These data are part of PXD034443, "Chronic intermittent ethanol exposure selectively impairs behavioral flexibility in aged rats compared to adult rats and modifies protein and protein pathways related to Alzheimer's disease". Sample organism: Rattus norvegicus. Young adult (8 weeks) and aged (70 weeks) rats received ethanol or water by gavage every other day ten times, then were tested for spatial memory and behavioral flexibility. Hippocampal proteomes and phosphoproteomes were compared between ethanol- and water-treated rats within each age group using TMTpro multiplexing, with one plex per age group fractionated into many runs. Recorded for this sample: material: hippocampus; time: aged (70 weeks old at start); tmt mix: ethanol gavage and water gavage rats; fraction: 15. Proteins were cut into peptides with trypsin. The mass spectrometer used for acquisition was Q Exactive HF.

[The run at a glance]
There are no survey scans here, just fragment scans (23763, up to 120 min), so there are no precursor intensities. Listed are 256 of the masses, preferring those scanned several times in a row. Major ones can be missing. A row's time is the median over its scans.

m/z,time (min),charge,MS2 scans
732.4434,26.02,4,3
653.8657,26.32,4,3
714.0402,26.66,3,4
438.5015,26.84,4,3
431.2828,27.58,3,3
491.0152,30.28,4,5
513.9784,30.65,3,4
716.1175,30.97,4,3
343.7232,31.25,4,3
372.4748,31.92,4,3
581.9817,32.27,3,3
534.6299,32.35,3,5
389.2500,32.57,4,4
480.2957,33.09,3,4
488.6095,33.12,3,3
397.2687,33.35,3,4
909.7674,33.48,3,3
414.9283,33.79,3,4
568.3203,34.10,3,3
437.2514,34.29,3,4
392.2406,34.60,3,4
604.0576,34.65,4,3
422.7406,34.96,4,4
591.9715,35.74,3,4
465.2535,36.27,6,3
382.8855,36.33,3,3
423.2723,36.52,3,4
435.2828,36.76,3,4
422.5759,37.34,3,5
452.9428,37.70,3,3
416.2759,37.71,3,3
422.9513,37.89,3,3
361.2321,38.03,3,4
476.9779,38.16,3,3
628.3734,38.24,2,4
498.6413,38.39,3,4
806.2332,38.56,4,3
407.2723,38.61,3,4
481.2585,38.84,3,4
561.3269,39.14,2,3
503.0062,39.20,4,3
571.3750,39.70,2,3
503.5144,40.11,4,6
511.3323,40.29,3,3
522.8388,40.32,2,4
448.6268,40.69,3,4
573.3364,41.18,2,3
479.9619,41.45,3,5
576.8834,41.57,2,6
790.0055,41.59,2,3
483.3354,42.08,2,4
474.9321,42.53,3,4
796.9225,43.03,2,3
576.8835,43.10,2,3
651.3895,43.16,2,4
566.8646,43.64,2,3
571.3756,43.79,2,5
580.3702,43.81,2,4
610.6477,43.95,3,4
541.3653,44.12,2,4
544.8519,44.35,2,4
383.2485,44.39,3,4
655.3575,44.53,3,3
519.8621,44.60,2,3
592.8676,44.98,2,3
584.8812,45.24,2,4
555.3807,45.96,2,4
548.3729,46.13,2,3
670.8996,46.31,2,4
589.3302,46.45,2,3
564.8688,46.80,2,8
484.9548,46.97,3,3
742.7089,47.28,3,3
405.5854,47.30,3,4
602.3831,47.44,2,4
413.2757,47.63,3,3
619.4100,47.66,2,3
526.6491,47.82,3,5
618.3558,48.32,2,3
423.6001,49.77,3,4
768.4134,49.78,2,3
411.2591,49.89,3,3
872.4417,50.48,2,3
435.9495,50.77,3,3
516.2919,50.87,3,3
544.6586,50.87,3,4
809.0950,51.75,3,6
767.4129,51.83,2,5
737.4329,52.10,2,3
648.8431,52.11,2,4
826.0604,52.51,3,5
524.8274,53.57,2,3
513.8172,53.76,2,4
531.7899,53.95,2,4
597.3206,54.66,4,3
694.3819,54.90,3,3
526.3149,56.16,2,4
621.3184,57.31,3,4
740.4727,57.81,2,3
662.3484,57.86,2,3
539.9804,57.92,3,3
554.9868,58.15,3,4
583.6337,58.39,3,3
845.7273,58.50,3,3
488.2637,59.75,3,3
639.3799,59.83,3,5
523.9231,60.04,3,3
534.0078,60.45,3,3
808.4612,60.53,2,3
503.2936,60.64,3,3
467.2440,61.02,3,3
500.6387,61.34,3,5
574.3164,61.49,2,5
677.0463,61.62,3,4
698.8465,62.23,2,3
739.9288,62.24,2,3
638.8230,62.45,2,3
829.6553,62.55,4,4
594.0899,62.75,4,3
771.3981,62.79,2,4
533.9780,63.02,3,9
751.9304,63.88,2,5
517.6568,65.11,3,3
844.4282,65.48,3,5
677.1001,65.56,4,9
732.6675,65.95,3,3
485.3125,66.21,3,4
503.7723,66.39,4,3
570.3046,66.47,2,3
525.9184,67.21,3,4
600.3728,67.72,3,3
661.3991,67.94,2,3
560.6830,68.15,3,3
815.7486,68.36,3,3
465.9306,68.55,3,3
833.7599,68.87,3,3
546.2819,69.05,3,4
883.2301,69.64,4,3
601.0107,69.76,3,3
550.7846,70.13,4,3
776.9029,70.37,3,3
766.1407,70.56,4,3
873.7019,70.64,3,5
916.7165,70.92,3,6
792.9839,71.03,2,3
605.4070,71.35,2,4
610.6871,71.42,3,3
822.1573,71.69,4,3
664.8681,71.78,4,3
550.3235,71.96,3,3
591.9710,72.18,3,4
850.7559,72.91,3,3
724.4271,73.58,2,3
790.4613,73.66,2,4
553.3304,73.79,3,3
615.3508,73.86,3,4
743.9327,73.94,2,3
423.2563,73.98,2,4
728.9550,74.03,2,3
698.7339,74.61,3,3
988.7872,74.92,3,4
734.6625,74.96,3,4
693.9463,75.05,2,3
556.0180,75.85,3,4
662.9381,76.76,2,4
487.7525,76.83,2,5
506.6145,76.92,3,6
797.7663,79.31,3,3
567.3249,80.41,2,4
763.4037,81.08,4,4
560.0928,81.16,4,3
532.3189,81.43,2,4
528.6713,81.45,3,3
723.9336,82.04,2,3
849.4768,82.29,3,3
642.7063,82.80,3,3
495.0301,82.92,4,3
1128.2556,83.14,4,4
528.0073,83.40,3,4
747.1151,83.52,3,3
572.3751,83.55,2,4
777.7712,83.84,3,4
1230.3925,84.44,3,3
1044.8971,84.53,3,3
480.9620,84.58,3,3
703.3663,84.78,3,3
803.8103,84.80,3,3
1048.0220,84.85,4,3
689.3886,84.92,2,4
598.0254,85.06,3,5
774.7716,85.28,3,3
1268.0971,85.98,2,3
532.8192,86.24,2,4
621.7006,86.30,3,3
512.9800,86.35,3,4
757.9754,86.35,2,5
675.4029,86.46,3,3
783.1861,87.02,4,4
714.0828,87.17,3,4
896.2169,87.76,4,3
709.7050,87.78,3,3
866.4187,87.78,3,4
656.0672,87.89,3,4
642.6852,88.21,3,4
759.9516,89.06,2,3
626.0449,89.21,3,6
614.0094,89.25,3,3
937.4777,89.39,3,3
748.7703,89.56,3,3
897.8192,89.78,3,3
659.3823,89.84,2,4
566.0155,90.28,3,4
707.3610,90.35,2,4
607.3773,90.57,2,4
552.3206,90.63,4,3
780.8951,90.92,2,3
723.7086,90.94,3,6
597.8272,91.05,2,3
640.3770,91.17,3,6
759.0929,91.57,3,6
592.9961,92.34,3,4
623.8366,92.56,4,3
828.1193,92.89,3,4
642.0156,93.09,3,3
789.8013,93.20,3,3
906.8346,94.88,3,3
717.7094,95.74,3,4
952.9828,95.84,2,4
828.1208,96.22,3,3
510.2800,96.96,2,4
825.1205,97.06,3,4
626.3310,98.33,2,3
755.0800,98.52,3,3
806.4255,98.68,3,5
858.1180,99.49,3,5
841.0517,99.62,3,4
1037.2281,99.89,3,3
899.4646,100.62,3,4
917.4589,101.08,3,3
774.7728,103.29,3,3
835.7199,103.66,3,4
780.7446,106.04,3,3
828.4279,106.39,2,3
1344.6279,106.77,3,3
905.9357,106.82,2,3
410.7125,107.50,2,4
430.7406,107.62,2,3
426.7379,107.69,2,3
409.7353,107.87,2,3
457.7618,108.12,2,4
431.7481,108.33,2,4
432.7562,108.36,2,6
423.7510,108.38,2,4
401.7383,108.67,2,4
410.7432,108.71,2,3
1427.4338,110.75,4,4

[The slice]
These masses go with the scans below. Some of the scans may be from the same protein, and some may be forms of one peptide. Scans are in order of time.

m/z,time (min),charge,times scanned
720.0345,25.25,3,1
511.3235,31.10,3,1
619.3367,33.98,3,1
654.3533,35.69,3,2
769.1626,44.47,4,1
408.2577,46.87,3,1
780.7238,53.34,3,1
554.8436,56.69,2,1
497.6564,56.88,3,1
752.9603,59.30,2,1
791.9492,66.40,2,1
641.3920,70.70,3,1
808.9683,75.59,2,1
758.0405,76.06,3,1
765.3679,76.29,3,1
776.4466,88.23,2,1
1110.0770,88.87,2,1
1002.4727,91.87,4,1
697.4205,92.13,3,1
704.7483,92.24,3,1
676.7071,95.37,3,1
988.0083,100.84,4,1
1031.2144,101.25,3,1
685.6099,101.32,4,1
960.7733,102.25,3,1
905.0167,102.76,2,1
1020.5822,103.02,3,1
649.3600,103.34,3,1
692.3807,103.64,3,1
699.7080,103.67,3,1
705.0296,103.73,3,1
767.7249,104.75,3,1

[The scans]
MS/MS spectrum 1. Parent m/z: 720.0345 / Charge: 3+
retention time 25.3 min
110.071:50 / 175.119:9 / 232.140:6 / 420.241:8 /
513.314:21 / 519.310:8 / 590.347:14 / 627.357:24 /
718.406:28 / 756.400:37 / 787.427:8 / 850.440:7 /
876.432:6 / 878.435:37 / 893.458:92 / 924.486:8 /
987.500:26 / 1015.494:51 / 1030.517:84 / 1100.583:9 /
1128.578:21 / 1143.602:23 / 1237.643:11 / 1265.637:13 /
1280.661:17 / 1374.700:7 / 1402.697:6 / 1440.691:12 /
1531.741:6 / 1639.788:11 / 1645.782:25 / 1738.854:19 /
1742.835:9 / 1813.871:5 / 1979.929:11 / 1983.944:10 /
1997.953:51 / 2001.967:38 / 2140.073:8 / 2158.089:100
Peptide call: (tmtpro)-DVAQC(cam)HLHHENPALGR
Assignment confidence: 0.99
Protein: IQ motif and Sec7 domain ArfGEF 2 (Iqsec2, A0A8I6GKX8)
Peak annotations: y1 = 175.12, y2 = 232.14, y5 = 513.31, y6 = 627.36, y7 = 756.40, y8 = 893.46, y9 = 1030.52, y10 = 1143.60, y11 = 1280.66, y12 = 1440.69, y14 = 1639.79, y15 = 1738.85, b1 = 420.24, b2 = 519.31, b3 = 590.35, b4 = 718.41, b5 = 878.44, b6 = 1015.49, b7 = 1128.58, b8 = 1265.64, b9 = 1402.70, b10 = 1531.74, b11 = 1645.78, b12 = 1742.84, b13 = 1813.87, y8-NH3 = 876.43, a5 = 850.44, a6 = 987.50, a7 = 1100.58, a8 = 1237.64, a9 = 1374.70, prec = 2158.09, imm. H = 110.07

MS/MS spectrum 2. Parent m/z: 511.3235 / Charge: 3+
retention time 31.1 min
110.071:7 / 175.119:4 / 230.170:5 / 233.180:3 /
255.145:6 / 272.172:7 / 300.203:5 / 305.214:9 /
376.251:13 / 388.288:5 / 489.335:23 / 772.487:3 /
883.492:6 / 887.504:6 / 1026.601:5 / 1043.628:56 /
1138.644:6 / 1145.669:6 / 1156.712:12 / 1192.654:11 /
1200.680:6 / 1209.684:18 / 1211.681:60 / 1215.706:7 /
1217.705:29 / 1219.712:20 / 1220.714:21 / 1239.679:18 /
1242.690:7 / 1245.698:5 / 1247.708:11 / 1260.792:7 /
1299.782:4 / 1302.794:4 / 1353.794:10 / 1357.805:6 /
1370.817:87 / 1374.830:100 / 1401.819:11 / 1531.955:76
Peptide call: (tmtpro)-ALPQNK(tmtpro)PR
Assignment confidence: 0.98
Protein: Elongation factor-like GTPase 1 (Efl1, A6JCK4)
Peak annotations: y1 = 175.12, y2 = 272.17, y6 = 1043.63, y7 = 1156.71, b1 = 376.25, b2 = 489.34, b6 = 1260.79, y2-NH3 = 255.15, y6-NH3 = 1026.60, prec = 1531.96, tag ion = 305.21

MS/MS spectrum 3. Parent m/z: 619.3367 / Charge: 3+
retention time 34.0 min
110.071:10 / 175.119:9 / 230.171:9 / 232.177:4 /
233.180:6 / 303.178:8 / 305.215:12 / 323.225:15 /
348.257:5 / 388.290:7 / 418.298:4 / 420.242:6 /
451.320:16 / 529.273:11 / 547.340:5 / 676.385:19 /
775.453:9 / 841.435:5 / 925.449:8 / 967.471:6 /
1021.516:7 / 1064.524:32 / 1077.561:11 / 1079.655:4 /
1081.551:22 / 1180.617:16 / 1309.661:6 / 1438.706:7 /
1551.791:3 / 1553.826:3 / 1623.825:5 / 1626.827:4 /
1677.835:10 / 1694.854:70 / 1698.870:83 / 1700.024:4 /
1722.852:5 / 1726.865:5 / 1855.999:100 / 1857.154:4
Peptide call: (tmtpro)-LEEVPGGQGRPEAGR
Assignment confidence: 0.99
Protein: Membrane associated guanylate kinase, WW and PDZ domain containing 2 (Magi2, A0A8I6AQ06)
Peak annotations: y1 = 175.12, y3 = 303.18, y5 = 529.27, y11 = 1081.55, y12 = 1180.62, y13 = 1309.66, y14 = 1438.71, b1 = 418.30, b2 = 547.34, b3 = 676.39, b4 = 775.45, b12 = 1553.83, y10-NH3 = 967.47, y11-NH3 = 1064.52, prec = 1856.00, tag ion = 305.22

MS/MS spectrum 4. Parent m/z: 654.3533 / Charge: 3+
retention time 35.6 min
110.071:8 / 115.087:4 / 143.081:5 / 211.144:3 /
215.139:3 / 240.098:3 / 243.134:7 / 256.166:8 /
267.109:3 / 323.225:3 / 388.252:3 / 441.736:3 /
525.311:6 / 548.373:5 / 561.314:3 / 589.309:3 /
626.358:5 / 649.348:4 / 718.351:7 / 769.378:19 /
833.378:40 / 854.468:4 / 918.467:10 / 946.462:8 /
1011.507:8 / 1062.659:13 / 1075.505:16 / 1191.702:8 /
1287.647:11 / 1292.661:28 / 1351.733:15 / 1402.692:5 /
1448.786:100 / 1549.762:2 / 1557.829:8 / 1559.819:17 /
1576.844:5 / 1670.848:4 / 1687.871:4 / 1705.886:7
Peptide call: unassigned

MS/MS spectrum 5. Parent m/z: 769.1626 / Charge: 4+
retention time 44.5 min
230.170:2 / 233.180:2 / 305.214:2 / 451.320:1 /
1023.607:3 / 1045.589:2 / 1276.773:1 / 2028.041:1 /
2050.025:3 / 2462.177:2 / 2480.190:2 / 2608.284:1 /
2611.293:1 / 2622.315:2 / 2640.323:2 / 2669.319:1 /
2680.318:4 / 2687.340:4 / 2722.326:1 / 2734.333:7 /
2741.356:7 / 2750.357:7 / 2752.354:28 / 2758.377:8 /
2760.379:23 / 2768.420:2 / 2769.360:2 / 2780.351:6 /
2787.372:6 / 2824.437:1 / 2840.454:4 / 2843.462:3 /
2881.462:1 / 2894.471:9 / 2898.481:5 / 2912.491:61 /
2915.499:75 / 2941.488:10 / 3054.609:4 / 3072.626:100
Peptide call: (tmtpro)-NK(tmtpro)GDEEEEEEK(tmtpro)LEEK(tmtpro) plus a sodium ion in place of a proton (+21.982 Da), site not determined
Assignment confidence: 0.40
Protein: Calnexin (Canx, P35565), if the peptide is right
Peak annotations: y1 = 451.32, b4 = 1023.61, tag ion = 305.21

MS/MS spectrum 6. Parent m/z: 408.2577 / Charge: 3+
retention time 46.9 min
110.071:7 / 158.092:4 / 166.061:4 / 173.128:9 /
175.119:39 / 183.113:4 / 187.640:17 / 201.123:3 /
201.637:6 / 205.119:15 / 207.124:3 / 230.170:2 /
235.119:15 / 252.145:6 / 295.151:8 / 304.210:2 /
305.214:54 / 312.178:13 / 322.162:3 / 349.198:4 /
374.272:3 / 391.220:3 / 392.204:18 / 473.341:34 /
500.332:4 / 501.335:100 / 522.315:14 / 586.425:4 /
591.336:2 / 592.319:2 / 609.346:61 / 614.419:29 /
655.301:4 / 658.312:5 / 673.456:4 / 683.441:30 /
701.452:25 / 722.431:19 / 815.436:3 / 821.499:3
Peptide call: (tmtpro)-PVLSLPHR
Assignment confidence: 0.99
Protein: IQ motif and Sec7 domain ArfGEF 2 (Iqsec2, A0A8I6GKX8)
Peak annotations: y1 = 175.12, y2 = 312.18, y3²⁺ = 205.12, y4 = 522.32, y5 = 609.35, y6 = 722.43, y7 = 821.50, b2 = 501.34, b3 = 614.42, b4 = 701.45, y1-NH3 = 158.09, y2-NH3 = 295.15, y3-H2O = 391.22, y3-NH3 = 392.20, y5-H2O = 591.34, y5-NH3 = 592.32, b4-H2O = 683.44, a1 = 374.27, a2 = 473.34, a3 = 586.43, a4 = 673.46, int(LS-CO) = 173.13, int(LS-H2O) = 183.11, int(LS) = 201.12, int(PH-CO) = 207.12, int(PH) = 235.12, imm. H = 110.07, tag ion = 305.21

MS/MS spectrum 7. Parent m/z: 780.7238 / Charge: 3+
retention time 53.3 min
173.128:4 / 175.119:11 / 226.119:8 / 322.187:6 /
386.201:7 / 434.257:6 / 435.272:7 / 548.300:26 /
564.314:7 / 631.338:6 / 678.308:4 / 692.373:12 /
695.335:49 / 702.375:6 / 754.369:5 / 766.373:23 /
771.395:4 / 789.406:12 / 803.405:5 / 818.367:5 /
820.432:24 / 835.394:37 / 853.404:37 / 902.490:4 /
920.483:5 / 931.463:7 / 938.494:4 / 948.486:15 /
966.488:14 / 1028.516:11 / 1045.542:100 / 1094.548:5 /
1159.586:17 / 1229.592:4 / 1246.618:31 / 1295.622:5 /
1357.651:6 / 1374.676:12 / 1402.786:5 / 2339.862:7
Peptide call: (tmtpro)-ENM(ox)ASLQSNPQQQELFR
Assignment confidence: 0.99
Protein: Very long-chain specific acyl-CoA dehydrogenase, mitochondrial (Acadvl, P45953)
Peak annotations: y1 = 175.12, y2 = 322.19, y3 = 435.27, y4 = 564.31, y5 = 692.37, y6 = 820.43, y7 = 948.49, y8 = 1045.54, y9 = 1159.59, y10 = 1246.62, y11 = 1374.68, b1 = 434.26, b2 = 548.30, b3 = 695.34, b4 = 766.37, b5 = 853.40, b6 = 966.49, b7 = 1094.55, b9 = 1295.62, y6-NH3 = 803.41, y7-NH3 = 931.46, y8-NH3 = 1028.52, y10-NH3 = 1229.59, y11-NH3 = 1357.65, b3-CH4SO = 631.34, b3-NH3 = 678.31, b4-CH4SO = 702.38, b5-CH4SO = 789.41, b5-H2O = 835.39, b6-CH4SO = 902.49, a6 = 938.49, int(PQ) = 226.12

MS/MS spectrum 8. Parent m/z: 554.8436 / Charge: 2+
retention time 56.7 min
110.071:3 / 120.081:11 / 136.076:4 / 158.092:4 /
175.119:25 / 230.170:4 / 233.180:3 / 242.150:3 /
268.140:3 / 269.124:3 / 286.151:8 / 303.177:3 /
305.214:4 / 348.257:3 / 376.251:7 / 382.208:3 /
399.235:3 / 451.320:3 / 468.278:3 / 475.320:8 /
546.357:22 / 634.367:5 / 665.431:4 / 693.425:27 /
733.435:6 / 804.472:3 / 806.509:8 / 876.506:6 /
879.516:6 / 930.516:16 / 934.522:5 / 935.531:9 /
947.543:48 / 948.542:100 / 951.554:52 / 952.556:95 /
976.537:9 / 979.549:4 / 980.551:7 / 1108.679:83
Peptide call: (tmtpro)-AVAFLQR
Assignment confidence: 0.90
Peak annotations: y1 = 175.12, y2 = 303.18, y5 = 634.37, y6 = 733.44, b1 = 376.25, b2 = 475.32, b3 = 546.36, b4 = 693.43, b5 = 806.51, y1-NH3 = 158.09, y2-NH3 = 286.15, y3-NH3 = 399.24, a1 = 348.26, a4 = 665.43, prec = 1108.68, imm. F = 120.08, tag ion = 305.21

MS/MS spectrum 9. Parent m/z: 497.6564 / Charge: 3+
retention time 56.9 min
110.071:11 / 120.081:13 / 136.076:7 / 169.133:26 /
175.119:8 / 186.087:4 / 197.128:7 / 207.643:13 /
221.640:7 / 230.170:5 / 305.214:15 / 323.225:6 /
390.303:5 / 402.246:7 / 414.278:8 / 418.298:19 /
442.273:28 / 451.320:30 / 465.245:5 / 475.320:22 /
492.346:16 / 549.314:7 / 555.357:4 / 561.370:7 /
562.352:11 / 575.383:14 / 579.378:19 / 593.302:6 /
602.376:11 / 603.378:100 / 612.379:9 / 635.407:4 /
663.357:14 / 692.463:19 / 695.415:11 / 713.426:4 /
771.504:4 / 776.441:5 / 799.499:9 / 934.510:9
Peptide call: (tmtpro)-IGQPVIQK(tmtpro)
Assignment confidence: 0.99
Protein: Tissue factor (F3, P42533)
Peak annotations: y1 = 451.32, y2 = 579.38, y3 = 692.46, b1 = 418.30, b2 = 475.32, b3 = 603.38, b5 = 799.50, y2-H2O = 561.37, y2-NH3 = 562.35, a1 = 390.30, a3 = 575.38, a5 = 771.50, int(PV-CO) = 169.13, int(GQ) = 186.09, int(PV) = 197.13, tag ion = 305.21
Likely also present: (tmtpro)-HLGTLNFGGIR, 3+, precursor 496.96. Ions: y1 = 175.12, y4 = 402.25, y5 = 549.31, b2 = 555.36, b3 = 612.38, y6 = 663.36, b4 = 713.43, y7 = 776.44, y9 = 934.51

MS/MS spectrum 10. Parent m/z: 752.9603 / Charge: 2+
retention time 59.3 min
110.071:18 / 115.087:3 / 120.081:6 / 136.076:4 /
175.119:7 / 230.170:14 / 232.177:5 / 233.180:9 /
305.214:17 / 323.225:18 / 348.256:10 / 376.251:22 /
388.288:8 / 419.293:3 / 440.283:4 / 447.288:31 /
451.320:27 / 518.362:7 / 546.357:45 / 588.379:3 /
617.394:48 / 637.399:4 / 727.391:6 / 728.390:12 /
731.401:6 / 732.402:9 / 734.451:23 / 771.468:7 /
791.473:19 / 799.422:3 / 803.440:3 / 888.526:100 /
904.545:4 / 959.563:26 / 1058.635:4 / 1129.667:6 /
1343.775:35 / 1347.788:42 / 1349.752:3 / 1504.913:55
Peptide call: (tmtpro)-AAVAPGPWK(tmtpro)
Assignment confidence: 0.99
Protein: Membrane associated guanylate kinase, WW and PDZ domain containing 2 (Magi2, A0A8I6AQ06)
Peak annotations: y1 = 451.32, y2 = 637.40, y3 = 734.45, y4 = 791.47, y5 = 888.53, y6 = 959.56, y7 = 1058.64, y8 = 1129.67, b1 = 376.25, b2 = 447.29, b3 = 546.36, b4 = 617.39, b6 = 771.47, a1 = 348.26, a2 = 419.29, a3 = 518.36, prec = 1504.91, tag ion = 305.21

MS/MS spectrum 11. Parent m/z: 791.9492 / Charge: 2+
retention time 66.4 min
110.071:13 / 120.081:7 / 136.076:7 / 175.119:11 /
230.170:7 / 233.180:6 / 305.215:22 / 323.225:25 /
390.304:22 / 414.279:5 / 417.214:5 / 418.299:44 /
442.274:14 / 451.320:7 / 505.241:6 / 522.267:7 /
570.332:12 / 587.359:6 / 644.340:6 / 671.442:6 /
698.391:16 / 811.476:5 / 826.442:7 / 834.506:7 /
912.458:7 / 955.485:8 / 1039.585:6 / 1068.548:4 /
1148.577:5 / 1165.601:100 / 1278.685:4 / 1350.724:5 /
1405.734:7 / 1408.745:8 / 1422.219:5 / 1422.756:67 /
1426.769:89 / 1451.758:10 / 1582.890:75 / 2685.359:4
Peptide call: (tmtpro)-LPGVYVQPSYR
Assignment confidence: 0.99
Protein: AKT-interacting protein (Aktip, Q5FVH4)
Peak annotations: y1 = 175.12, y4 = 522.27, y7 = 912.46, y9 = 1068.55, y10 = 1165.60, b1 = 418.30, b4 = 671.44, b5 = 834.51, y4-NH3 = 505.24, y10-NH3 = 1148.58, a1 = 390.30, prec = 1582.89, int(PGVY) = 417.21, int(PGVYVQ) = 644.34, imm. Y = 136.08, tag ion = 305.22

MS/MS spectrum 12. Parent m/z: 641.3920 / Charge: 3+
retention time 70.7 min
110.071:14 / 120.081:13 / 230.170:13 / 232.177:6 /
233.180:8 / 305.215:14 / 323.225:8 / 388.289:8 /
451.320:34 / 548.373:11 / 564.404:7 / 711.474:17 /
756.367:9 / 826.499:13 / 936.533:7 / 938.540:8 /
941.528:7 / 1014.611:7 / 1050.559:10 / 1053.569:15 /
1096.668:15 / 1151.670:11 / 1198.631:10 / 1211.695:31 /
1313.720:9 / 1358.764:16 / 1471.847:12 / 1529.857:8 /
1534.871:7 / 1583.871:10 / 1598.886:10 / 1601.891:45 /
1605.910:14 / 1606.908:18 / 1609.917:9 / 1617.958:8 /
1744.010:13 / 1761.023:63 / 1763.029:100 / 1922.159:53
Peptide call: (tmtpro)-MK(tmtpro)LDDFIK(tmtpro)
Assignment confidence: 0.99
Protein: IQ motif and Sec7 domain ArfGEF 2 (Iqsec2, A0A8I6GKX8)
Peak annotations: y1 = 451.32, y2 = 564.40, y3 = 711.47, y4 = 826.50, y5 = 941.53, b4 = 1096.67, b5 = 1211.70, b6 = 1358.76, b7 = 1471.85, prec = 1922.16, imm. F = 120.08, tag ion = 305.22

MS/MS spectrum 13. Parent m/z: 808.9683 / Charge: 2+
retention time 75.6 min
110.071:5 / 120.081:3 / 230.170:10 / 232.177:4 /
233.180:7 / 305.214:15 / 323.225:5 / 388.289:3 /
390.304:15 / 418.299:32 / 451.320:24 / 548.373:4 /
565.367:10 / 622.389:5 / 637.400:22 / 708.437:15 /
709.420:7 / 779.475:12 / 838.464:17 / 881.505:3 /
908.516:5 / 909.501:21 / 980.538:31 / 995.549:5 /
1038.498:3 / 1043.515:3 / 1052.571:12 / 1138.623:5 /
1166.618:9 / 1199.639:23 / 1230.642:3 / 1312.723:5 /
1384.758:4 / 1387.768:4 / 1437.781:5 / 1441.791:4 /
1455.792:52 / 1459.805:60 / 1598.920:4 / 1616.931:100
Peptide call: (tmtpro)-IFGSEAAWK(tmtpro)
Assignment confidence: 0.99
Protein: Very long-chain specific acyl-CoA dehydrogenase, mitochondrial (Acadvl, P45953)
Peak annotations: y1 = 451.32, y2 = 637.40, y3 = 708.44, y4 = 779.48, y5 = 908.52, y6 = 995.55, y7 = 1052.57, y8 = 1199.64, b1 = 418.30, b2 = 565.37, b3 = 622.39, b4 = 709.42, b5 = 838.46, b6 = 909.50, b7 = 980.54, b8 = 1166.62, a1 = 390.30, a6 = 881.51, a8 = 1138.62, prec = 1616.93, imm. F = 120.08, tag ion = 305.21

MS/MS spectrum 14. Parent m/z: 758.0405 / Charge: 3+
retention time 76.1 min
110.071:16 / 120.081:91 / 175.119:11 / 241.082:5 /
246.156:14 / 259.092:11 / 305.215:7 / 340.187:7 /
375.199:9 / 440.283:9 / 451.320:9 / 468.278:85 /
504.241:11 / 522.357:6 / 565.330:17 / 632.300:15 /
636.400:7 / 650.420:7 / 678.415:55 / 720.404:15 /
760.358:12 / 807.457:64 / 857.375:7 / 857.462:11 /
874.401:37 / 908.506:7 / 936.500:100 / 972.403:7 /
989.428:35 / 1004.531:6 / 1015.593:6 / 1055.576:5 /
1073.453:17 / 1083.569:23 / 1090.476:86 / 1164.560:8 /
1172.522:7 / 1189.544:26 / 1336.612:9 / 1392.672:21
Peptide call: (tmtpro)-YPLEEFVTDNQQEEAR
Assignment confidence: 0.99
Protein: 4-aminobutyrate aminotransferase, mitochondrial (Abat, P50554)
Peak annotations: y1 = 175.12, y2 = 246.16, y3 = 375.20, y4 = 504.24, y5 = 632.30, y6 = 760.36, y7 = 874.40, y8 = 989.43, y9 = 1090.48, y10 = 1189.54, y11 = 1336.61, b1 = 468.28, b2 = 565.33, b3 = 678.42, b4 = 807.46, b5 = 936.50, b6 = 1083.57, y7-NH3 = 857.38, y8-NH3 = 972.40, y9-NH3 = 1073.45, y10-NH3 = 1172.52, a1 = 440.28, a3 = 650.42, a5 = 908.51, a6 = 1055.58, int(EE-H2O) = 241.08, int(EE) = 259.09, int(PLE) = 340.19, imm. F = 120.08, tag ion = 305.22
Likely also present: (tmtpro)-AALC(cam)HFC(cam)IDMLNAK(tmtpro), 3+, precursor 758.07. Ions: y1 = 451.32, y2 = 522.36, y3 = 636.40, b4 = 720.40, b5 = 857.46, b6 = 1004.53, b7 = 1164.56, b9 = 1392.67

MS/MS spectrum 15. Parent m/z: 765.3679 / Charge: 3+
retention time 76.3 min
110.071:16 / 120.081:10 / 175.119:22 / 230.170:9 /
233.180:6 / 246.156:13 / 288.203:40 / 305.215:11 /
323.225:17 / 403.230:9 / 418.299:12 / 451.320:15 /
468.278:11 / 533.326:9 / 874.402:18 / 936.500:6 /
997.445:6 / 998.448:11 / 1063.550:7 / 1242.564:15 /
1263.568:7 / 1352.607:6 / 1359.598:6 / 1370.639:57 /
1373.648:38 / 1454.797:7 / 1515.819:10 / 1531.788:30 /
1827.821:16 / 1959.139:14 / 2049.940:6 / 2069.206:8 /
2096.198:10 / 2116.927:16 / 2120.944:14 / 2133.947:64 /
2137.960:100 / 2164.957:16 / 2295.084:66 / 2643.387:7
Peptide call: (tmtpro)-YPLEEFVTDNQQEEAR with a sodium ion in place of a proton (+21.982 Da); the site is not settled
Assignment confidence: 0.40
Protein: 4-aminobutyrate aminotransferase, mitochondrial (Abat, P50554), if the peptide is right
Peak annotations: y1 = 175.12, y2 = 246.16, y7 = 874.40, b1 = 468.28, b5 = 936.50, imm. F = 120.08, tag ion = 305.22

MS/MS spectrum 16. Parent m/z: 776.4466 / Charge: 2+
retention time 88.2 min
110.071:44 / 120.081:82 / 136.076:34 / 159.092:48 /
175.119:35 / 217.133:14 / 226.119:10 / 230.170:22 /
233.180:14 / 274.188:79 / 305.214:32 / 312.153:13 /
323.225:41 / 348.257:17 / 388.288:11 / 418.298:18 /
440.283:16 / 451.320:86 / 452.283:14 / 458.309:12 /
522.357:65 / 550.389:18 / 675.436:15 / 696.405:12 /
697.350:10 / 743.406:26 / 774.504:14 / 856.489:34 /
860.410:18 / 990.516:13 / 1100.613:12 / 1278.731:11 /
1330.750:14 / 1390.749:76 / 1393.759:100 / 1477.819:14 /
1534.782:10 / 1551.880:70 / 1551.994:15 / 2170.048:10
Peptide call: (tmtpro)-FAGYLPLPDVR
Assignment confidence: 0.99
Protein: Trafficking protein particle complex subunit 10 (Trappc10, F1MAQ4)
Peak annotations: y1 = 175.12, y2 = 274.19, y6 = 696.41, y10 = 1100.61, b1 = 452.28, b4 = 743.41, b5 = 856.49, prec = 1551.88, int(PDV) = 312.15, imm. F = 120.08, imm. Y = 136.08, tag ion = 305.21

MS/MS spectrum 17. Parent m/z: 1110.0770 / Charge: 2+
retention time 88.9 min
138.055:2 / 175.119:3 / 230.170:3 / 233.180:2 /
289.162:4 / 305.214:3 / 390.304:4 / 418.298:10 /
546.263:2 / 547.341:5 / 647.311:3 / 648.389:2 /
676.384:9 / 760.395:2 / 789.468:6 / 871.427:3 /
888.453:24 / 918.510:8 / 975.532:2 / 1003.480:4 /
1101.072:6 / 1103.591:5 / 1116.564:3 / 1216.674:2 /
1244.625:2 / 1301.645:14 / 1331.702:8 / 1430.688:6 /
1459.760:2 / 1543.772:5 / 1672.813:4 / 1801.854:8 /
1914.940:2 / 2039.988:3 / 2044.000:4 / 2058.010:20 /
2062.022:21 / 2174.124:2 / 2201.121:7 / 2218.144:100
Peptide call: (tmtpro)-IEELEGQLDQLTQENR
Assignment confidence: 0.99
Protein: IQ motif and Sec7 domain ArfGEF 2 (Iqsec2, A0A8I6GKX8)
Peak annotations: y1 = 175.12, y2 = 289.16, y4 = 546.26, y5 = 647.31, y6 = 760.40, y7 = 888.45, y8 = 1003.48, y9 = 1116.56, y10 = 1244.63, y11 = 1301.65, y12 = 1430.69, y13 = 1543.77, y14 = 1672.81, y15 = 1801.85, b1 = 418.30, b2 = 547.34, b3 = 676.38, b4 = 789.47, b5 = 918.51, b6 = 975.53, b7 = 1103.59, b8 = 1216.67, b9 = 1331.70, b10 = 1459.76, y7-NH3 = 871.43, a1 = 390.30, a3 = 648.39, prec-H2O²⁺ = 1101.07, tag ion = 305.21

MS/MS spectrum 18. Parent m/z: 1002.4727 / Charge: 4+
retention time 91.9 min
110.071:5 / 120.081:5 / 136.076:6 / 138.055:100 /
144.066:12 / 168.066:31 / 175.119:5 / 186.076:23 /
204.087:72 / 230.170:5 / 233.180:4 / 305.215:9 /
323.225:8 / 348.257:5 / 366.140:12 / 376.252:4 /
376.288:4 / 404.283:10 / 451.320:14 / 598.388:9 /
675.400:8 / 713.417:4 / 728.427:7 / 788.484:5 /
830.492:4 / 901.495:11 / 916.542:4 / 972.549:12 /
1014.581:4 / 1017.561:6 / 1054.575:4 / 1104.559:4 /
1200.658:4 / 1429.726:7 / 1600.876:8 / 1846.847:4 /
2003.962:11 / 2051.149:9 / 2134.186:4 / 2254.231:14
Peptide call: (tmtpro)-AFNLTWISTDFK(tmtpro), glycosylated (about 1956 Da of glycan, composition uncertain)
Assignment confidence: 0.90
Protein: Tissue factor (F3, P42533)
Peak annotations: y1 = 451.32, y2 = 598.39, y3 = 713.42, y5 = 901.50, y6 = 1014.58, y7 = 1200.66, b1 = 376.25, a1 = 348.26, ox HexNAc fragment = 138.06, ox HexNAc fragment = 144.07, ox HexNAc-2H2O = 168.07, ox HexNAc-H2O = 186.08, ox HexNAc = 204.09, ox HexHexNAc = 366.14, Y0 = 2051.15, Y1 = 2254.23, imm. F = 120.08, tag ion = 305.22

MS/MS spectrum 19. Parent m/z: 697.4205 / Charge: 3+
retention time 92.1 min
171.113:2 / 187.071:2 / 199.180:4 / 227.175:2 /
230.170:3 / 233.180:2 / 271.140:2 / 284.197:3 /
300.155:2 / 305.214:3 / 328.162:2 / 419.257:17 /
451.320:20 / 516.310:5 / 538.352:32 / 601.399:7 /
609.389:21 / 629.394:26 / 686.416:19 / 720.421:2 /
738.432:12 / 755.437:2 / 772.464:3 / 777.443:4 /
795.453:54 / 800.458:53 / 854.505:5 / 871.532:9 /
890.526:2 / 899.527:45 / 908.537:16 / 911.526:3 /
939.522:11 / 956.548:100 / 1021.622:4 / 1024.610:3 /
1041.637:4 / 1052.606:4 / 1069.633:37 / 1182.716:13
Peptide call: (tmtpro)-NPLGNVGLLIGEASK(tmtpro)
Assignment confidence: 0.99
Protein: Very long-chain specific acyl-CoA dehydrogenase, mitochondrial (Acadvl, P45953)
Peak annotations: y1 = 451.32, y2 = 538.35, y3 = 609.39, y4 = 738.43, y5 = 795.45, y6 = 908.54, y7 = 1021.62, b1 = 419.26, b2 = 516.31, b3 = 629.39, b4 = 686.42, b5 = 800.46, b6 = 899.53, b7 = 956.55, b8 = 1069.63, b9 = 1182.72, y4-H2O = 720.42, y5-H2O = 777.44, y6-H2O = 890.53, b7-NH3 = 939.52, b8-NH3 = 1052.61, a3 = 601.40, a5 = 772.46, a6 = 871.53, a8 = 1041.64, int(LG) = 171.11, int(GE) = 187.07, int(LL-CO) = 199.18, int(LL) = 227.18, int(GNV) = 271.14, int(GLL) = 284.20, int(IGE) = 300.16, int(GNVG) = 328.16, tag ion = 305.21

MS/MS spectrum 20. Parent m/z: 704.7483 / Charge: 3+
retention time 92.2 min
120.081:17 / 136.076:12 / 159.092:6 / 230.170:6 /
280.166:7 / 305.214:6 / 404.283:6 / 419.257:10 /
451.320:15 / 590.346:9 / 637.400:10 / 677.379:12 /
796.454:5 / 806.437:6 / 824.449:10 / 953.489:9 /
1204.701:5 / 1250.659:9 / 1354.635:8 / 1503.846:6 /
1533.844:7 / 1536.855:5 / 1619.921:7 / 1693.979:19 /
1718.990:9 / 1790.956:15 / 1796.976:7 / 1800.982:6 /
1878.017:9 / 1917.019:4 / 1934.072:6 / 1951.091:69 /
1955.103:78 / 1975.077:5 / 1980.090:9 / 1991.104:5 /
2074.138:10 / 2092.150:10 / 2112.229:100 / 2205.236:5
Peptide call: (tmtpro)-LVTTALIDRMGDAK(tmtpro)
Assignment confidence: 0.30
Not ruled out: (tmtpro)-NPLGNVGLLIGEASK(tmtpro) + a sodium ion in place of a proton (+21.982 Da) (site open) (0.10)
Peak annotations under the best match: y1 = 451.32, y4-NH3 = 677.38, prec = 2112.23, tag ion = 305.21

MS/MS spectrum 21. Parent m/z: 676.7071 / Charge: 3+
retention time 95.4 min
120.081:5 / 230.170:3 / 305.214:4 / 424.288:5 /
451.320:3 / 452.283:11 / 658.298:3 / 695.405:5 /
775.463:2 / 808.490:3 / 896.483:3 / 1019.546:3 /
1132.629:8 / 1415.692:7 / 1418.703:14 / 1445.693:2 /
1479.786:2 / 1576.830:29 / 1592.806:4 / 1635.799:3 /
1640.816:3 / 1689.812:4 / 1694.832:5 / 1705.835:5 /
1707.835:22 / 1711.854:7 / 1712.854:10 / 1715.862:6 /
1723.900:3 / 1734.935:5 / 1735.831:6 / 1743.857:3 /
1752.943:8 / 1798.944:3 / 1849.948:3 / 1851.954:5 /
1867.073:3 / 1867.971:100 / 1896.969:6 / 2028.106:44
Peptide call: (tmtpro)-FPAFELGFVQK(tmtpro)D with a sodium ion in place of a proton (+21.982 Da); the site is not settled
Assignment confidence: 0.40
Protein: LanC like glutathione S-transferase 2 (Lancl2, A0ABK0LJ32), if the peptide is right
Peak annotations: y6 = 1019.55, y7 = 1132.63, y10 = 1479.79, y11 = 1576.83, b1 = 452.28, b5 = 896.48, a1 = 424.29, prec = 2028.11, imm. F = 120.08, tag ion = 305.21

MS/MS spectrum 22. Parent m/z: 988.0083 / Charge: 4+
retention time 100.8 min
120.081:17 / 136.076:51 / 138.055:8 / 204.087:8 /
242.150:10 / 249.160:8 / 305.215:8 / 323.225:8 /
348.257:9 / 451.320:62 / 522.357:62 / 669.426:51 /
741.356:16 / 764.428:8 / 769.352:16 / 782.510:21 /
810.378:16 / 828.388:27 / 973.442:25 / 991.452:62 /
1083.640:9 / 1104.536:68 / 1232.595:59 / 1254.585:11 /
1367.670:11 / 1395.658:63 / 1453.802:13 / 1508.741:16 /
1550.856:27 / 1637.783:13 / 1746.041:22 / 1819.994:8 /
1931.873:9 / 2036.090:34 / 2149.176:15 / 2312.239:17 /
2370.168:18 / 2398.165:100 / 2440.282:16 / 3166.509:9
Peptide call: (tmtpro)-EFC(cam)SYLQYLEYLSQNRPPPNAYELFAK(tmtpro)
Assignment confidence: 0.99
Protein: Protein arginine N-methyltransferase 5 (Prmt5, A6KGU5)
Peak annotations: y1 = 451.32, y2 = 522.36, y3 = 669.43, y4 = 782.51, y10 = 1453.80, y11 = 1550.86, y15 = 2036.09, y16 = 2149.18, y17 = 2312.24, b3 = 741.36, b4 = 828.39, b5 = 991.45, b6 = 1104.54, b7 = 1232.60, b8 = 1395.66, b9 = 1508.74, b10 = 1637.78, b4-H2O = 810.38, b5-H2O = 973.44, a8 = 1367.67, int(LQ) = 242.15, imm. F = 120.08, imm. Y = 136.08, tag ion = 305.22

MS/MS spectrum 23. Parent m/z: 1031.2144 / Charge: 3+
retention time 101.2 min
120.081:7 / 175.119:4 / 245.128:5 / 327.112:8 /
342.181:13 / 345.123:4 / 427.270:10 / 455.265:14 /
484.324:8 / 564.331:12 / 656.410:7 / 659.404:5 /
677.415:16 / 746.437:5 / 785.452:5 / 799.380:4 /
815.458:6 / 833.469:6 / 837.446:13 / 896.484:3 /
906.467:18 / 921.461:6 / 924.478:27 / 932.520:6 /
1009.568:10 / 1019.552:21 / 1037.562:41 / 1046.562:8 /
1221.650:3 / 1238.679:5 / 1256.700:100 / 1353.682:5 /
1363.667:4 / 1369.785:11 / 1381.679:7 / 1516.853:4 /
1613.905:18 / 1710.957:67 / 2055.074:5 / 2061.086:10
Peptide call: (tmtpro)-SATLC(cam)SLPSC(cam)PPFIPLNFEATPIVR
Assignment confidence: 0.99
Protein: Elongation factor-like GTPase 1 (Efl1, A6JCK4)
Peak annotations: y1 = 175.12, y4 = 484.32, y6 = 656.41, y7 = 785.45, y8 = 932.52, y9 = 1046.56, y11 = 1256.70, y12 = 1369.79, y13 = 1516.85, y14 = 1613.91, y15 = 1710.96, y18 = 2055.07, b3 = 564.33, b4 = 677.42, b5 = 837.45, b6 = 924.48, b7 = 1037.56, b9 = 1221.65, b10 = 1381.68, y11-H2O = 1238.68, b4-H2O = 659.40, b6-H2O = 906.47, b7-H2O = 1019.55, b10-H2O = 1363.67, a6 = 896.48, a7 = 1009.57, a10 = 1353.68, int(PF) = 245.13, int(PSC(cam)-H2O) = 327.11, int(PPF) = 342.18, int(PSC(cam)) = 345.12, int(PPFI) = 455.27, imm. F = 120.08

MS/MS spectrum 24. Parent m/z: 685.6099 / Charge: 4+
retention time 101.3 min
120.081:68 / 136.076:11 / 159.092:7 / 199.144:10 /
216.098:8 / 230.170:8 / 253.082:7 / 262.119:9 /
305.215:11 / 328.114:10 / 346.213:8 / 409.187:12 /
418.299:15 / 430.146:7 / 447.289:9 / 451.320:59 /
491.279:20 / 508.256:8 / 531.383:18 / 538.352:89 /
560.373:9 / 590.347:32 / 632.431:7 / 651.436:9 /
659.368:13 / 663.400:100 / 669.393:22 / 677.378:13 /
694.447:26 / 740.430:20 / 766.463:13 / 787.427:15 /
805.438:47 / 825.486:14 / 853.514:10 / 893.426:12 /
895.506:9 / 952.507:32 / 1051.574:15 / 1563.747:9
Peptide call: (tmtpro)-N(deam)AVSQFVSSMSASADVLAMSK(tmtpro)
Assignment confidence: 0.98
Protein: Cytochrome b-c1 complex subunit Rieske, mitochondrial (Uqcrfs1, P20788)
Peak annotations: y1 = 451.32, y2 = 538.35, y3 = 669.39, y4 = 740.43, y5 = 853.51, b2 = 491.28, b3 = 590.35, b4 = 677.38, b5 = 805.44, b6 = 952.51, b7 = 1051.57, b4-H2O = 659.37, b5-H2O = 787.43, int(SQ) = 216.10, imm. F = 120.08, tag ion = 305.22

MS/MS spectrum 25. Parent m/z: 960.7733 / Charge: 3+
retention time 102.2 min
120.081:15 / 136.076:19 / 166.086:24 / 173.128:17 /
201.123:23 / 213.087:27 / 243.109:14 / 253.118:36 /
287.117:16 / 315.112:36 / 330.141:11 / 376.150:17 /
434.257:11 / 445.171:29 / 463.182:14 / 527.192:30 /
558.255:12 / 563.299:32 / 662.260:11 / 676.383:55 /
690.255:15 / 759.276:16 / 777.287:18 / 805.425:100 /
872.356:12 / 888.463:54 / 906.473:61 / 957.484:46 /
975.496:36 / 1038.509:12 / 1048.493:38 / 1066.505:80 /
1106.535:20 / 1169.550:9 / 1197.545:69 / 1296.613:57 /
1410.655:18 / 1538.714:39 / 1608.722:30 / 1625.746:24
Peptide call: (tmtpro)-EELETC(cam)MVNQSPGC(cam)PDYSILSF
Assignment confidence: 0.99
Protein: 4-aminobutyrate aminotransferase, mitochondrial (Abat, P50554)
Peak annotations: y1 = 166.09, y2 = 253.12, b1 = 434.26, b2 = 563.30, b3 = 676.38, b4 = 805.43, b5 = 906.47, b6 = 1066.51, b7 = 1197.55, b8 = 1296.61, b9 = 1410.66, b10 = 1538.71, b11 = 1625.75, b5-H2O = 888.46, b6-H2O = 1048.49, b11-NH3 = 1608.72, a6 = 1038.51, a7 = 1169.55, int(SI-CO) = 173.13, int(SI) = 201.12, int(PD) = 213.09, int(NQ) = 243.11, int(PGC(cam)) = 315.11, int(NQS) = 330.14, int(PDY) = 376.15, int(PDYS) = 463.18, int(PGC(cam)PD) = 527.19, int(PGC(cam)PDY) = 690.26, imm. F = 120.08, imm. Y = 136.08

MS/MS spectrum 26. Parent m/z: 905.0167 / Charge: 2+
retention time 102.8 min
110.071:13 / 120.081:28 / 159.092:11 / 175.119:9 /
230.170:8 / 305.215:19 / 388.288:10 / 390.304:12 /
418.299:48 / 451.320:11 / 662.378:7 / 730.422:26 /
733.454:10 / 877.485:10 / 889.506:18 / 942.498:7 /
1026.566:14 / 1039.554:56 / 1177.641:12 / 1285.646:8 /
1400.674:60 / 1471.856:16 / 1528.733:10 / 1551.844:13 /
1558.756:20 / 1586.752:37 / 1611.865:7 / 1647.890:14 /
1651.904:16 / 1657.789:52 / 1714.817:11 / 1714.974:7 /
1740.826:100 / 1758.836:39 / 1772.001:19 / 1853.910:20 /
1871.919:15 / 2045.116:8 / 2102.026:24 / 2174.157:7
Peptide call: (tmtpro)-VLDGVVENFIMLR
Assignment confidence: 0.55
Not ruled out: (tmtpro)-LFQHPAGYRFIR (0.05)
Protein: Ankyrin repeat domain containing 50 (Ankrd50, F1LWB9), if the peptide is right
Peak annotations under the best match: y1 = 175.12, y10 = 1177.64, y5-NH3 = 662.38, imm. F = 120.08, tag ion = 305.22

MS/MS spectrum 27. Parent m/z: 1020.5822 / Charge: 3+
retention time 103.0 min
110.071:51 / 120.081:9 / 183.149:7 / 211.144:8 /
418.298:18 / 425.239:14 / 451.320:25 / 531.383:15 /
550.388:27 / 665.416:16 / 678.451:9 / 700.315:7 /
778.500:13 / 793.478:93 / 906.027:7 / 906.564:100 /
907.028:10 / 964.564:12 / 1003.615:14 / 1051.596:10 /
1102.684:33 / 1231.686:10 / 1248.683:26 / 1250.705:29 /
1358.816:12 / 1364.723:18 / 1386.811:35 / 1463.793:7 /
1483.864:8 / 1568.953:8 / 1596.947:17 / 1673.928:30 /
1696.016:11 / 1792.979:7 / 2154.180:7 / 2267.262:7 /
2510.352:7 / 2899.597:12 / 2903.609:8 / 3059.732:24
Peptide call: (tmtpro)-LLFDIPVFHPLVDPTSGELDVK(tmtpro)
Assignment confidence: 0.99
Protein: AKT-interacting protein (Aktip, Q5FVH4)
Peak annotations: y1 = 451.32, y2 = 550.39, y3 = 665.42, y4 = 778.50, y6 = 964.56, y7 = 1051.60, y10 = 1364.72, y11 = 1463.79, y13 = 1673.93, y17 = 2154.18, y18 = 2267.26, b1 = 418.30, b2 = 531.38, b3 = 678.45, b4 = 793.48, b5 = 906.56, b6 = 1003.62, b7 = 1102.68, b9 = 1386.81, b10 = 1483.86, b11 = 1596.95, b12 = 1696.02, b13²⁺ = 906.03, b20 = 2510.35, y9-H2O = 1231.69, y14-H2O = 1792.98, a9 = 1358.82, a11 = 1568.95, prec = 3059.73, int(IP-CO) = 183.15, int(IP) = 211.14, int(DIPV) = 425.24, imm. H = 110.07, imm. F = 120.08

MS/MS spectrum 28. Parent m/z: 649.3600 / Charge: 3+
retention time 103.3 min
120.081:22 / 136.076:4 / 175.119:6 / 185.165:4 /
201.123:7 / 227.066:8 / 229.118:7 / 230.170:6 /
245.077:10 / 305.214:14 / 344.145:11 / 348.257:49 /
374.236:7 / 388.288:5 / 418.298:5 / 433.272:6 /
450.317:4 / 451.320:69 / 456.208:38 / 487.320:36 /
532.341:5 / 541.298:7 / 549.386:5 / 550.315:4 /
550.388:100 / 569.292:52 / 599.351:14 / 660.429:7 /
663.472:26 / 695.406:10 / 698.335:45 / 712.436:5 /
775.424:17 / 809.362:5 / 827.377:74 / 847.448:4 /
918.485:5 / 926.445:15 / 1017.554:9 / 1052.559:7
Peptide call: (tmtpro)-C(triox)LEEVEDLIVK(tmtpro)
Assignment confidence: 0.90
Protein: 4-aminobutyrate aminotransferase, mitochondrial (Abat, P50554)
Peak annotations: y1 = 451.32, y2 = 550.39, y3 = 663.47, b1 = 456.21, b2 = 569.29, b3 = 698.34, b4 = 827.38, b5 = 926.45, b4-H2O = 809.36, a2 = 541.30, int(EV-CO) = 201.12, int(ED-H2O) = 227.07, int(EV) = 229.12, int(ED) = 245.08, int(VED) = 344.15, tag ion = 305.21

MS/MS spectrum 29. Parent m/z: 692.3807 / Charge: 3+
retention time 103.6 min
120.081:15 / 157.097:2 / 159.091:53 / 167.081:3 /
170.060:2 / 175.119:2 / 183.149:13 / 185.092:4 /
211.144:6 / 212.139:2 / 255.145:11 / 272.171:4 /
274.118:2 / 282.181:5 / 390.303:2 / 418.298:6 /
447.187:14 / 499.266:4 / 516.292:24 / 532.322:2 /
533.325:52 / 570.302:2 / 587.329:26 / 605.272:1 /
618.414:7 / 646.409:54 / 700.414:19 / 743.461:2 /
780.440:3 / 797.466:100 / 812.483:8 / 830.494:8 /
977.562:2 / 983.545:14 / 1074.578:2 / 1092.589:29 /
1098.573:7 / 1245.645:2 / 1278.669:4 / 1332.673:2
Peptide call: (tmtpro)-IDIPSFDWPIAPFPR
Assignment confidence: 0.99
Protein: 4-aminobutyrate aminotransferase, mitochondrial (Abat, P50554)
Peak annotations: y1 = 175.12, y2 = 272.17, y4 = 516.29, y5 = 587.33, y6 = 700.41, y7 = 797.47, y8 = 983.55, y9 = 1098.57, y10 = 1245.65, y11 = 1332.67, b1 = 418.30, b2 = 533.33, b3 = 646.41, b4 = 743.46, b5 = 830.49, b6 = 977.56, b7 = 1092.59, b8 = 1278.67, y2-NH3 = 255.15, y4-NH3 = 499.27, y5-NH3 = 570.30, y7-NH3 = 780.44, b5-H2O = 812.48, b7-H2O = 1074.58, a1 = 390.30, a3 = 618.41, int(PS-CO) = 157.10, int(PS-H2O) = 167.08, int(IP-CO) = 183.15, int(PS) = 185.09, int(IP) = 211.14, int(PIA) = 282.18, int(PSFD) = 447.19, imm. F = 120.08, imm. W = 159.09

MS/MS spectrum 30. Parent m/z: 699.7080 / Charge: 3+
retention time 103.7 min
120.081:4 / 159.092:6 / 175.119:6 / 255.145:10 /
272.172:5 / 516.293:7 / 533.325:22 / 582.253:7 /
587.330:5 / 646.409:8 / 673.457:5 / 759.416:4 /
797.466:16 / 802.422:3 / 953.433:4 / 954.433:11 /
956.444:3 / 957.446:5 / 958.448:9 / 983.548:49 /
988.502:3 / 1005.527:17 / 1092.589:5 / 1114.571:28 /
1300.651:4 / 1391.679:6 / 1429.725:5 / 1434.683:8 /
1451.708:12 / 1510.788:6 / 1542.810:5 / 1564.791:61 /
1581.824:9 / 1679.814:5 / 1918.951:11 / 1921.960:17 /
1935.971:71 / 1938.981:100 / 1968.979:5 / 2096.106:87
Against scan 29, the neutral mass is about 21.98 Da heavier. Recurring here: that scan's b2, b3, y1, y2, y4, y5, y7 and y8. Moved by the same mass: scan 29's b7 to 1114.57, b8 to 1300.65.
Peptide call: (tmtpro)-IDIPSFDWPIAPFPR, carrying a sodium ion in place of a proton (+21.982 Da) at an undetermined site
Assignment confidence: 0.90
Protein: 4-aminobutyrate aminotransferase, mitochondrial (Abat, P50554)
Peak annotations: y1 = 175.12, y2 = 272.17, y4 = 516.29, y5 = 587.33, y7 = 797.47, y8 = 983.55, y12 = 1451.71, y13 = 1564.79, y14 = 1679.81, b2 = 533.33, b3 = 646.41, b7 = 1114.57, b8 = 1300.65, b10 = 1510.79, b11 = 1581.82, y2-NH3 = 255.15, y12-NH3 = 1434.68, imm. F = 120.08, imm. W = 159.09

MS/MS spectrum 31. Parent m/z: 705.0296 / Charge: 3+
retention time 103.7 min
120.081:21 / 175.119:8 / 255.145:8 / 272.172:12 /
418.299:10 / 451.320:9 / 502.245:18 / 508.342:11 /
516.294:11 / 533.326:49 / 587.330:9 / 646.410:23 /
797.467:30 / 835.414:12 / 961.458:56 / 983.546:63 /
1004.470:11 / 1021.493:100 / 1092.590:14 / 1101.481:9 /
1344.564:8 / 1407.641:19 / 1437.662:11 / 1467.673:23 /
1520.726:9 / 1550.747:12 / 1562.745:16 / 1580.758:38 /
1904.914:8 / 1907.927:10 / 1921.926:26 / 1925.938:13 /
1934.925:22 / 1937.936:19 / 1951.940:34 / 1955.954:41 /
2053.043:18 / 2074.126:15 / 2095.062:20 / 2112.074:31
Relative to scan 29, the neutral mass is about 37.95 Da heavier. The peaks in common include scan 29's b2, b3, y1, y2, y4, y5, y7 and y8.
Peptide call: (tmtpro)-IDIPSFDWPIAPFPR + a calcium ion in place of two protons (+37.947 Da) (site open)
Assignment confidence: 0.90
Protein: 4-aminobutyrate aminotransferase, mitochondrial (Abat, P50554)
Peak annotations: y1 = 175.12, y2 = 272.17, y4 = 516.29, y5 = 587.33, y7 = 797.47, y8 = 983.55, y12 = 1467.67, y13 = 1580.76, b1 = 418.30, b2 = 533.33, b3 = 646.41, y2-NH3 = 255.15, y13-H2O = 1562.75, imm. F = 120.08

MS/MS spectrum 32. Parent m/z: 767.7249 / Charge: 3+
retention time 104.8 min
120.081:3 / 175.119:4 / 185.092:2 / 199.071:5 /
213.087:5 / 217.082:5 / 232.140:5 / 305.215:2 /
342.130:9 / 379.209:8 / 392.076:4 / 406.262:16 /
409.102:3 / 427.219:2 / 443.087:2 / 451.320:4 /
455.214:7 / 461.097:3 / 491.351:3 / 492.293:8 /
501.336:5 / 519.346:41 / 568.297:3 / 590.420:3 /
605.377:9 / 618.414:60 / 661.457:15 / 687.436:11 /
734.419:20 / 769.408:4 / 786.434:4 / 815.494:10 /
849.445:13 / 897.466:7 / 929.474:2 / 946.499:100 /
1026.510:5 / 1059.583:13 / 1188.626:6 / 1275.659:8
Peptide call: (tmtpro)-TIVC(triox)QESELPDELLFGR
Assignment confidence: 0.90
Protein: LanC like glutathione S-transferase 2 (Lancl2, A0ABK0LJ32)
Peak annotations: y1 = 175.12, y2 = 232.14, y3 = 379.21, y4 = 492.29, y5 = 605.38, y6 = 734.42, y7 = 849.45, y8 = 946.50, y9 = 1059.58, y10 = 1188.63, y11 = 1275.66, b1 = 406.26, b2 = 519.35, b3 = 618.41, b4 = 769.41, b5 = 897.47, b6 = 1026.51, y8-NH3 = 929.47, b2-H2O = 501.34, a2 = 491.35, a3 = 590.42, int(PD-CO) = 185.09, int(ES-H2O) = 199.07, int(PD) = 213.09, int(ES) = 217.08, int(PDE) = 342.13, int(C(triox)QE) = 409.10, int(SELP) = 427.22, int(ELPD) = 455.21, int(PDELL) = 568.30, imm. F = 120.08, tag ion = 305.22

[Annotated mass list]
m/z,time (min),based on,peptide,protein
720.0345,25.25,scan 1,(tmtpro)-DVAQC(cam)HLHHENPALGR,Iqsec2
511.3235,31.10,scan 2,(tmtpro)-ALPQNK(tmtpro)PR,Efl1
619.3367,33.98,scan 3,(tmtpro)-LEEVPGGQGRPEAGR,Magi2
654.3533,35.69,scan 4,unlabelled,-
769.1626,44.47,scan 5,"(tmtpro)-NK(tmtpro)GDEEEEEEK(tmtpro)LEEK(tmtpro) and a sodium ion in place of a proton (+21.982 Da), position not fixed by the fragments (only a guess)","Canx, if the peptide is right"
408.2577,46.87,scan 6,(tmtpro)-PVLSLPHR,Iqsec2
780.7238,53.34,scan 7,(tmtpro)-ENM(ox)ASLQSNPQQQELFR,Acadvl
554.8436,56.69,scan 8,(tmtpro)-AVAFLQR,-
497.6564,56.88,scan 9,(tmtpro)-IGQPVIQK(tmtpro),F3
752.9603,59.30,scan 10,(tmtpro)-AAVAPGPWK(tmtpro),Magi2
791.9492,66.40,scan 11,(tmtpro)-LPGVYVQPSYR,Aktip
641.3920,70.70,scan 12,(tmtpro)-MK(tmtpro)LDDFIK(tmtpro),Iqsec2
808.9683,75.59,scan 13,(tmtpro)-IFGSEAAWK(tmtpro),Acadvl
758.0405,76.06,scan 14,(tmtpro)-YPLEEFVTDNQQEEAR,Abat
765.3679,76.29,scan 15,(tmtpro)-YPLEEFVTDNQQEEAR with a sodium ion in place of a proton (+21.982 Da); the site is not settled (only a guess),"Abat, if the peptide is right"
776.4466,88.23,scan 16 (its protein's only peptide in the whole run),(tmtpro)-FAGYLPLPDVR,Trappc10 (rests on one peptide)
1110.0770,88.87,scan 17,(tmtpro)-IEELEGQLDQLTQENR,Iqsec2
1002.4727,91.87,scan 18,"(tmtpro)-AFNLTWISTDFK(tmtpro) with an N-glycan of about 1956 Da, composition not settled",F3
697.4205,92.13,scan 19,(tmtpro)-NPLGNVGLLIGEASK(tmtpro),Acadvl
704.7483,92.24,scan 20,(tmtpro)-LVTTALIDRMGDAK(tmtpro) (only a guess),-
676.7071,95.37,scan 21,"(tmtpro)-FPAFELGFVQK(tmtpro)D plus a sodium ion in place of a proton (+21.982 Da), site not determined (only a guess)","Lancl2, if the peptide is right"
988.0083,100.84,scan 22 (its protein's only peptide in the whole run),(tmtpro)-EFC(cam)SYLQYLEYLSQNRPPPNAYELFAK(tmtpro),Prmt5 (rests on one peptide)
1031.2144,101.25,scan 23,(tmtpro)-SATLC(cam)SLPSC(cam)PPFIPLNFEATPIVR,Efl1
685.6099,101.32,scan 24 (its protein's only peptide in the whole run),(tmtpro)-N(deam)AVSQFVSSMSASADVLAMSK(tmtpro),Uqcrfs1 (rests on one peptide)
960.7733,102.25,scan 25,(tmtpro)-EELETC(cam)MVNQSPGC(cam)PDYSILSF,Abat
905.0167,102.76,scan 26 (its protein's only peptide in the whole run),(tmtpro)-VLDGVVENFIMLR (uncertain),"Ankrd50, if the peptide is right (rests on one peptide)"
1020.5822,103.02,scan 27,(tmtpro)-LLFDIPVFHPLVDPTSGELDVK(tmtpro),Aktip
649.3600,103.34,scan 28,(tmtpro)-C(triox)LEEVEDLIVK(tmtpro),Abat
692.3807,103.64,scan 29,(tmtpro)-IDIPSFDWPIAPFPR,Abat
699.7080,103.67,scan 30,(tmtpro)-IDIPSFDWPIAPFPR + a sodium ion in place of a proton (+21.982 Da) (site open),Abat
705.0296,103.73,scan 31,"(tmtpro)-IDIPSFDWPIAPFPR, carrying a calcium ion in place of two protons (+37.947 Da) at an undetermined site",Abat
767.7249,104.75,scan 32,(tmtpro)-TIVC(triox)QESELPDELLFGR,Lancl2

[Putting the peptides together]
- Scans 1, 6, 12 and 17: 4 peptides of IQ motif and Sec7 domain ArfGEF 2 (Iqsec2, A0A8I6GKX8). These scans cover residues 44-59, 153-168, 906-913 and 963-970 of its 1488 residues.
- Scans 2 and 23: 2 peptides of Elongation factor-like GTPase 1 (Efl1, A6JCK4). These scans cover residues 424-431 and 595-619 of its 1127 residues.
- Scans 3 and 10: 2 peptides of Membrane associated guanylate kinase, WW and PDZ domain containing 2 (Magi2, A0A8I6AQ06). These scans cover residues 1322-1336 and 1388-1396 of its 1416 residues.
- Scans 7, 13 and 19: 3 peptides of Very long-chain specific acyl-CoA dehydrogenase, mitochondrial (Acadvl, P45953). These scans cover residues 420-428, 493-507 and 616-632 of its 655 residues.
- Scans 9 and 18: 2 peptides of Tissue factor (F3, P42533). These scans cover residues 36-47 and 141-148 of its 295 residues.
- Scans 11 and 27: 2 peptides of AKT-interacting protein (Aktip, Q5FVH4). These scans cover residues 91-101 and 140-161 of its 292 residues.
- Scans 14, 25, 28, 29, 30 and 31: 4 peptides of 4-aminobutyrate aminotransferase, mitochondrial (Abat, P50554). These scans cover residues 192-213, 236-250 and 253-279 of its 500 residues. Scan 15 may belong here too.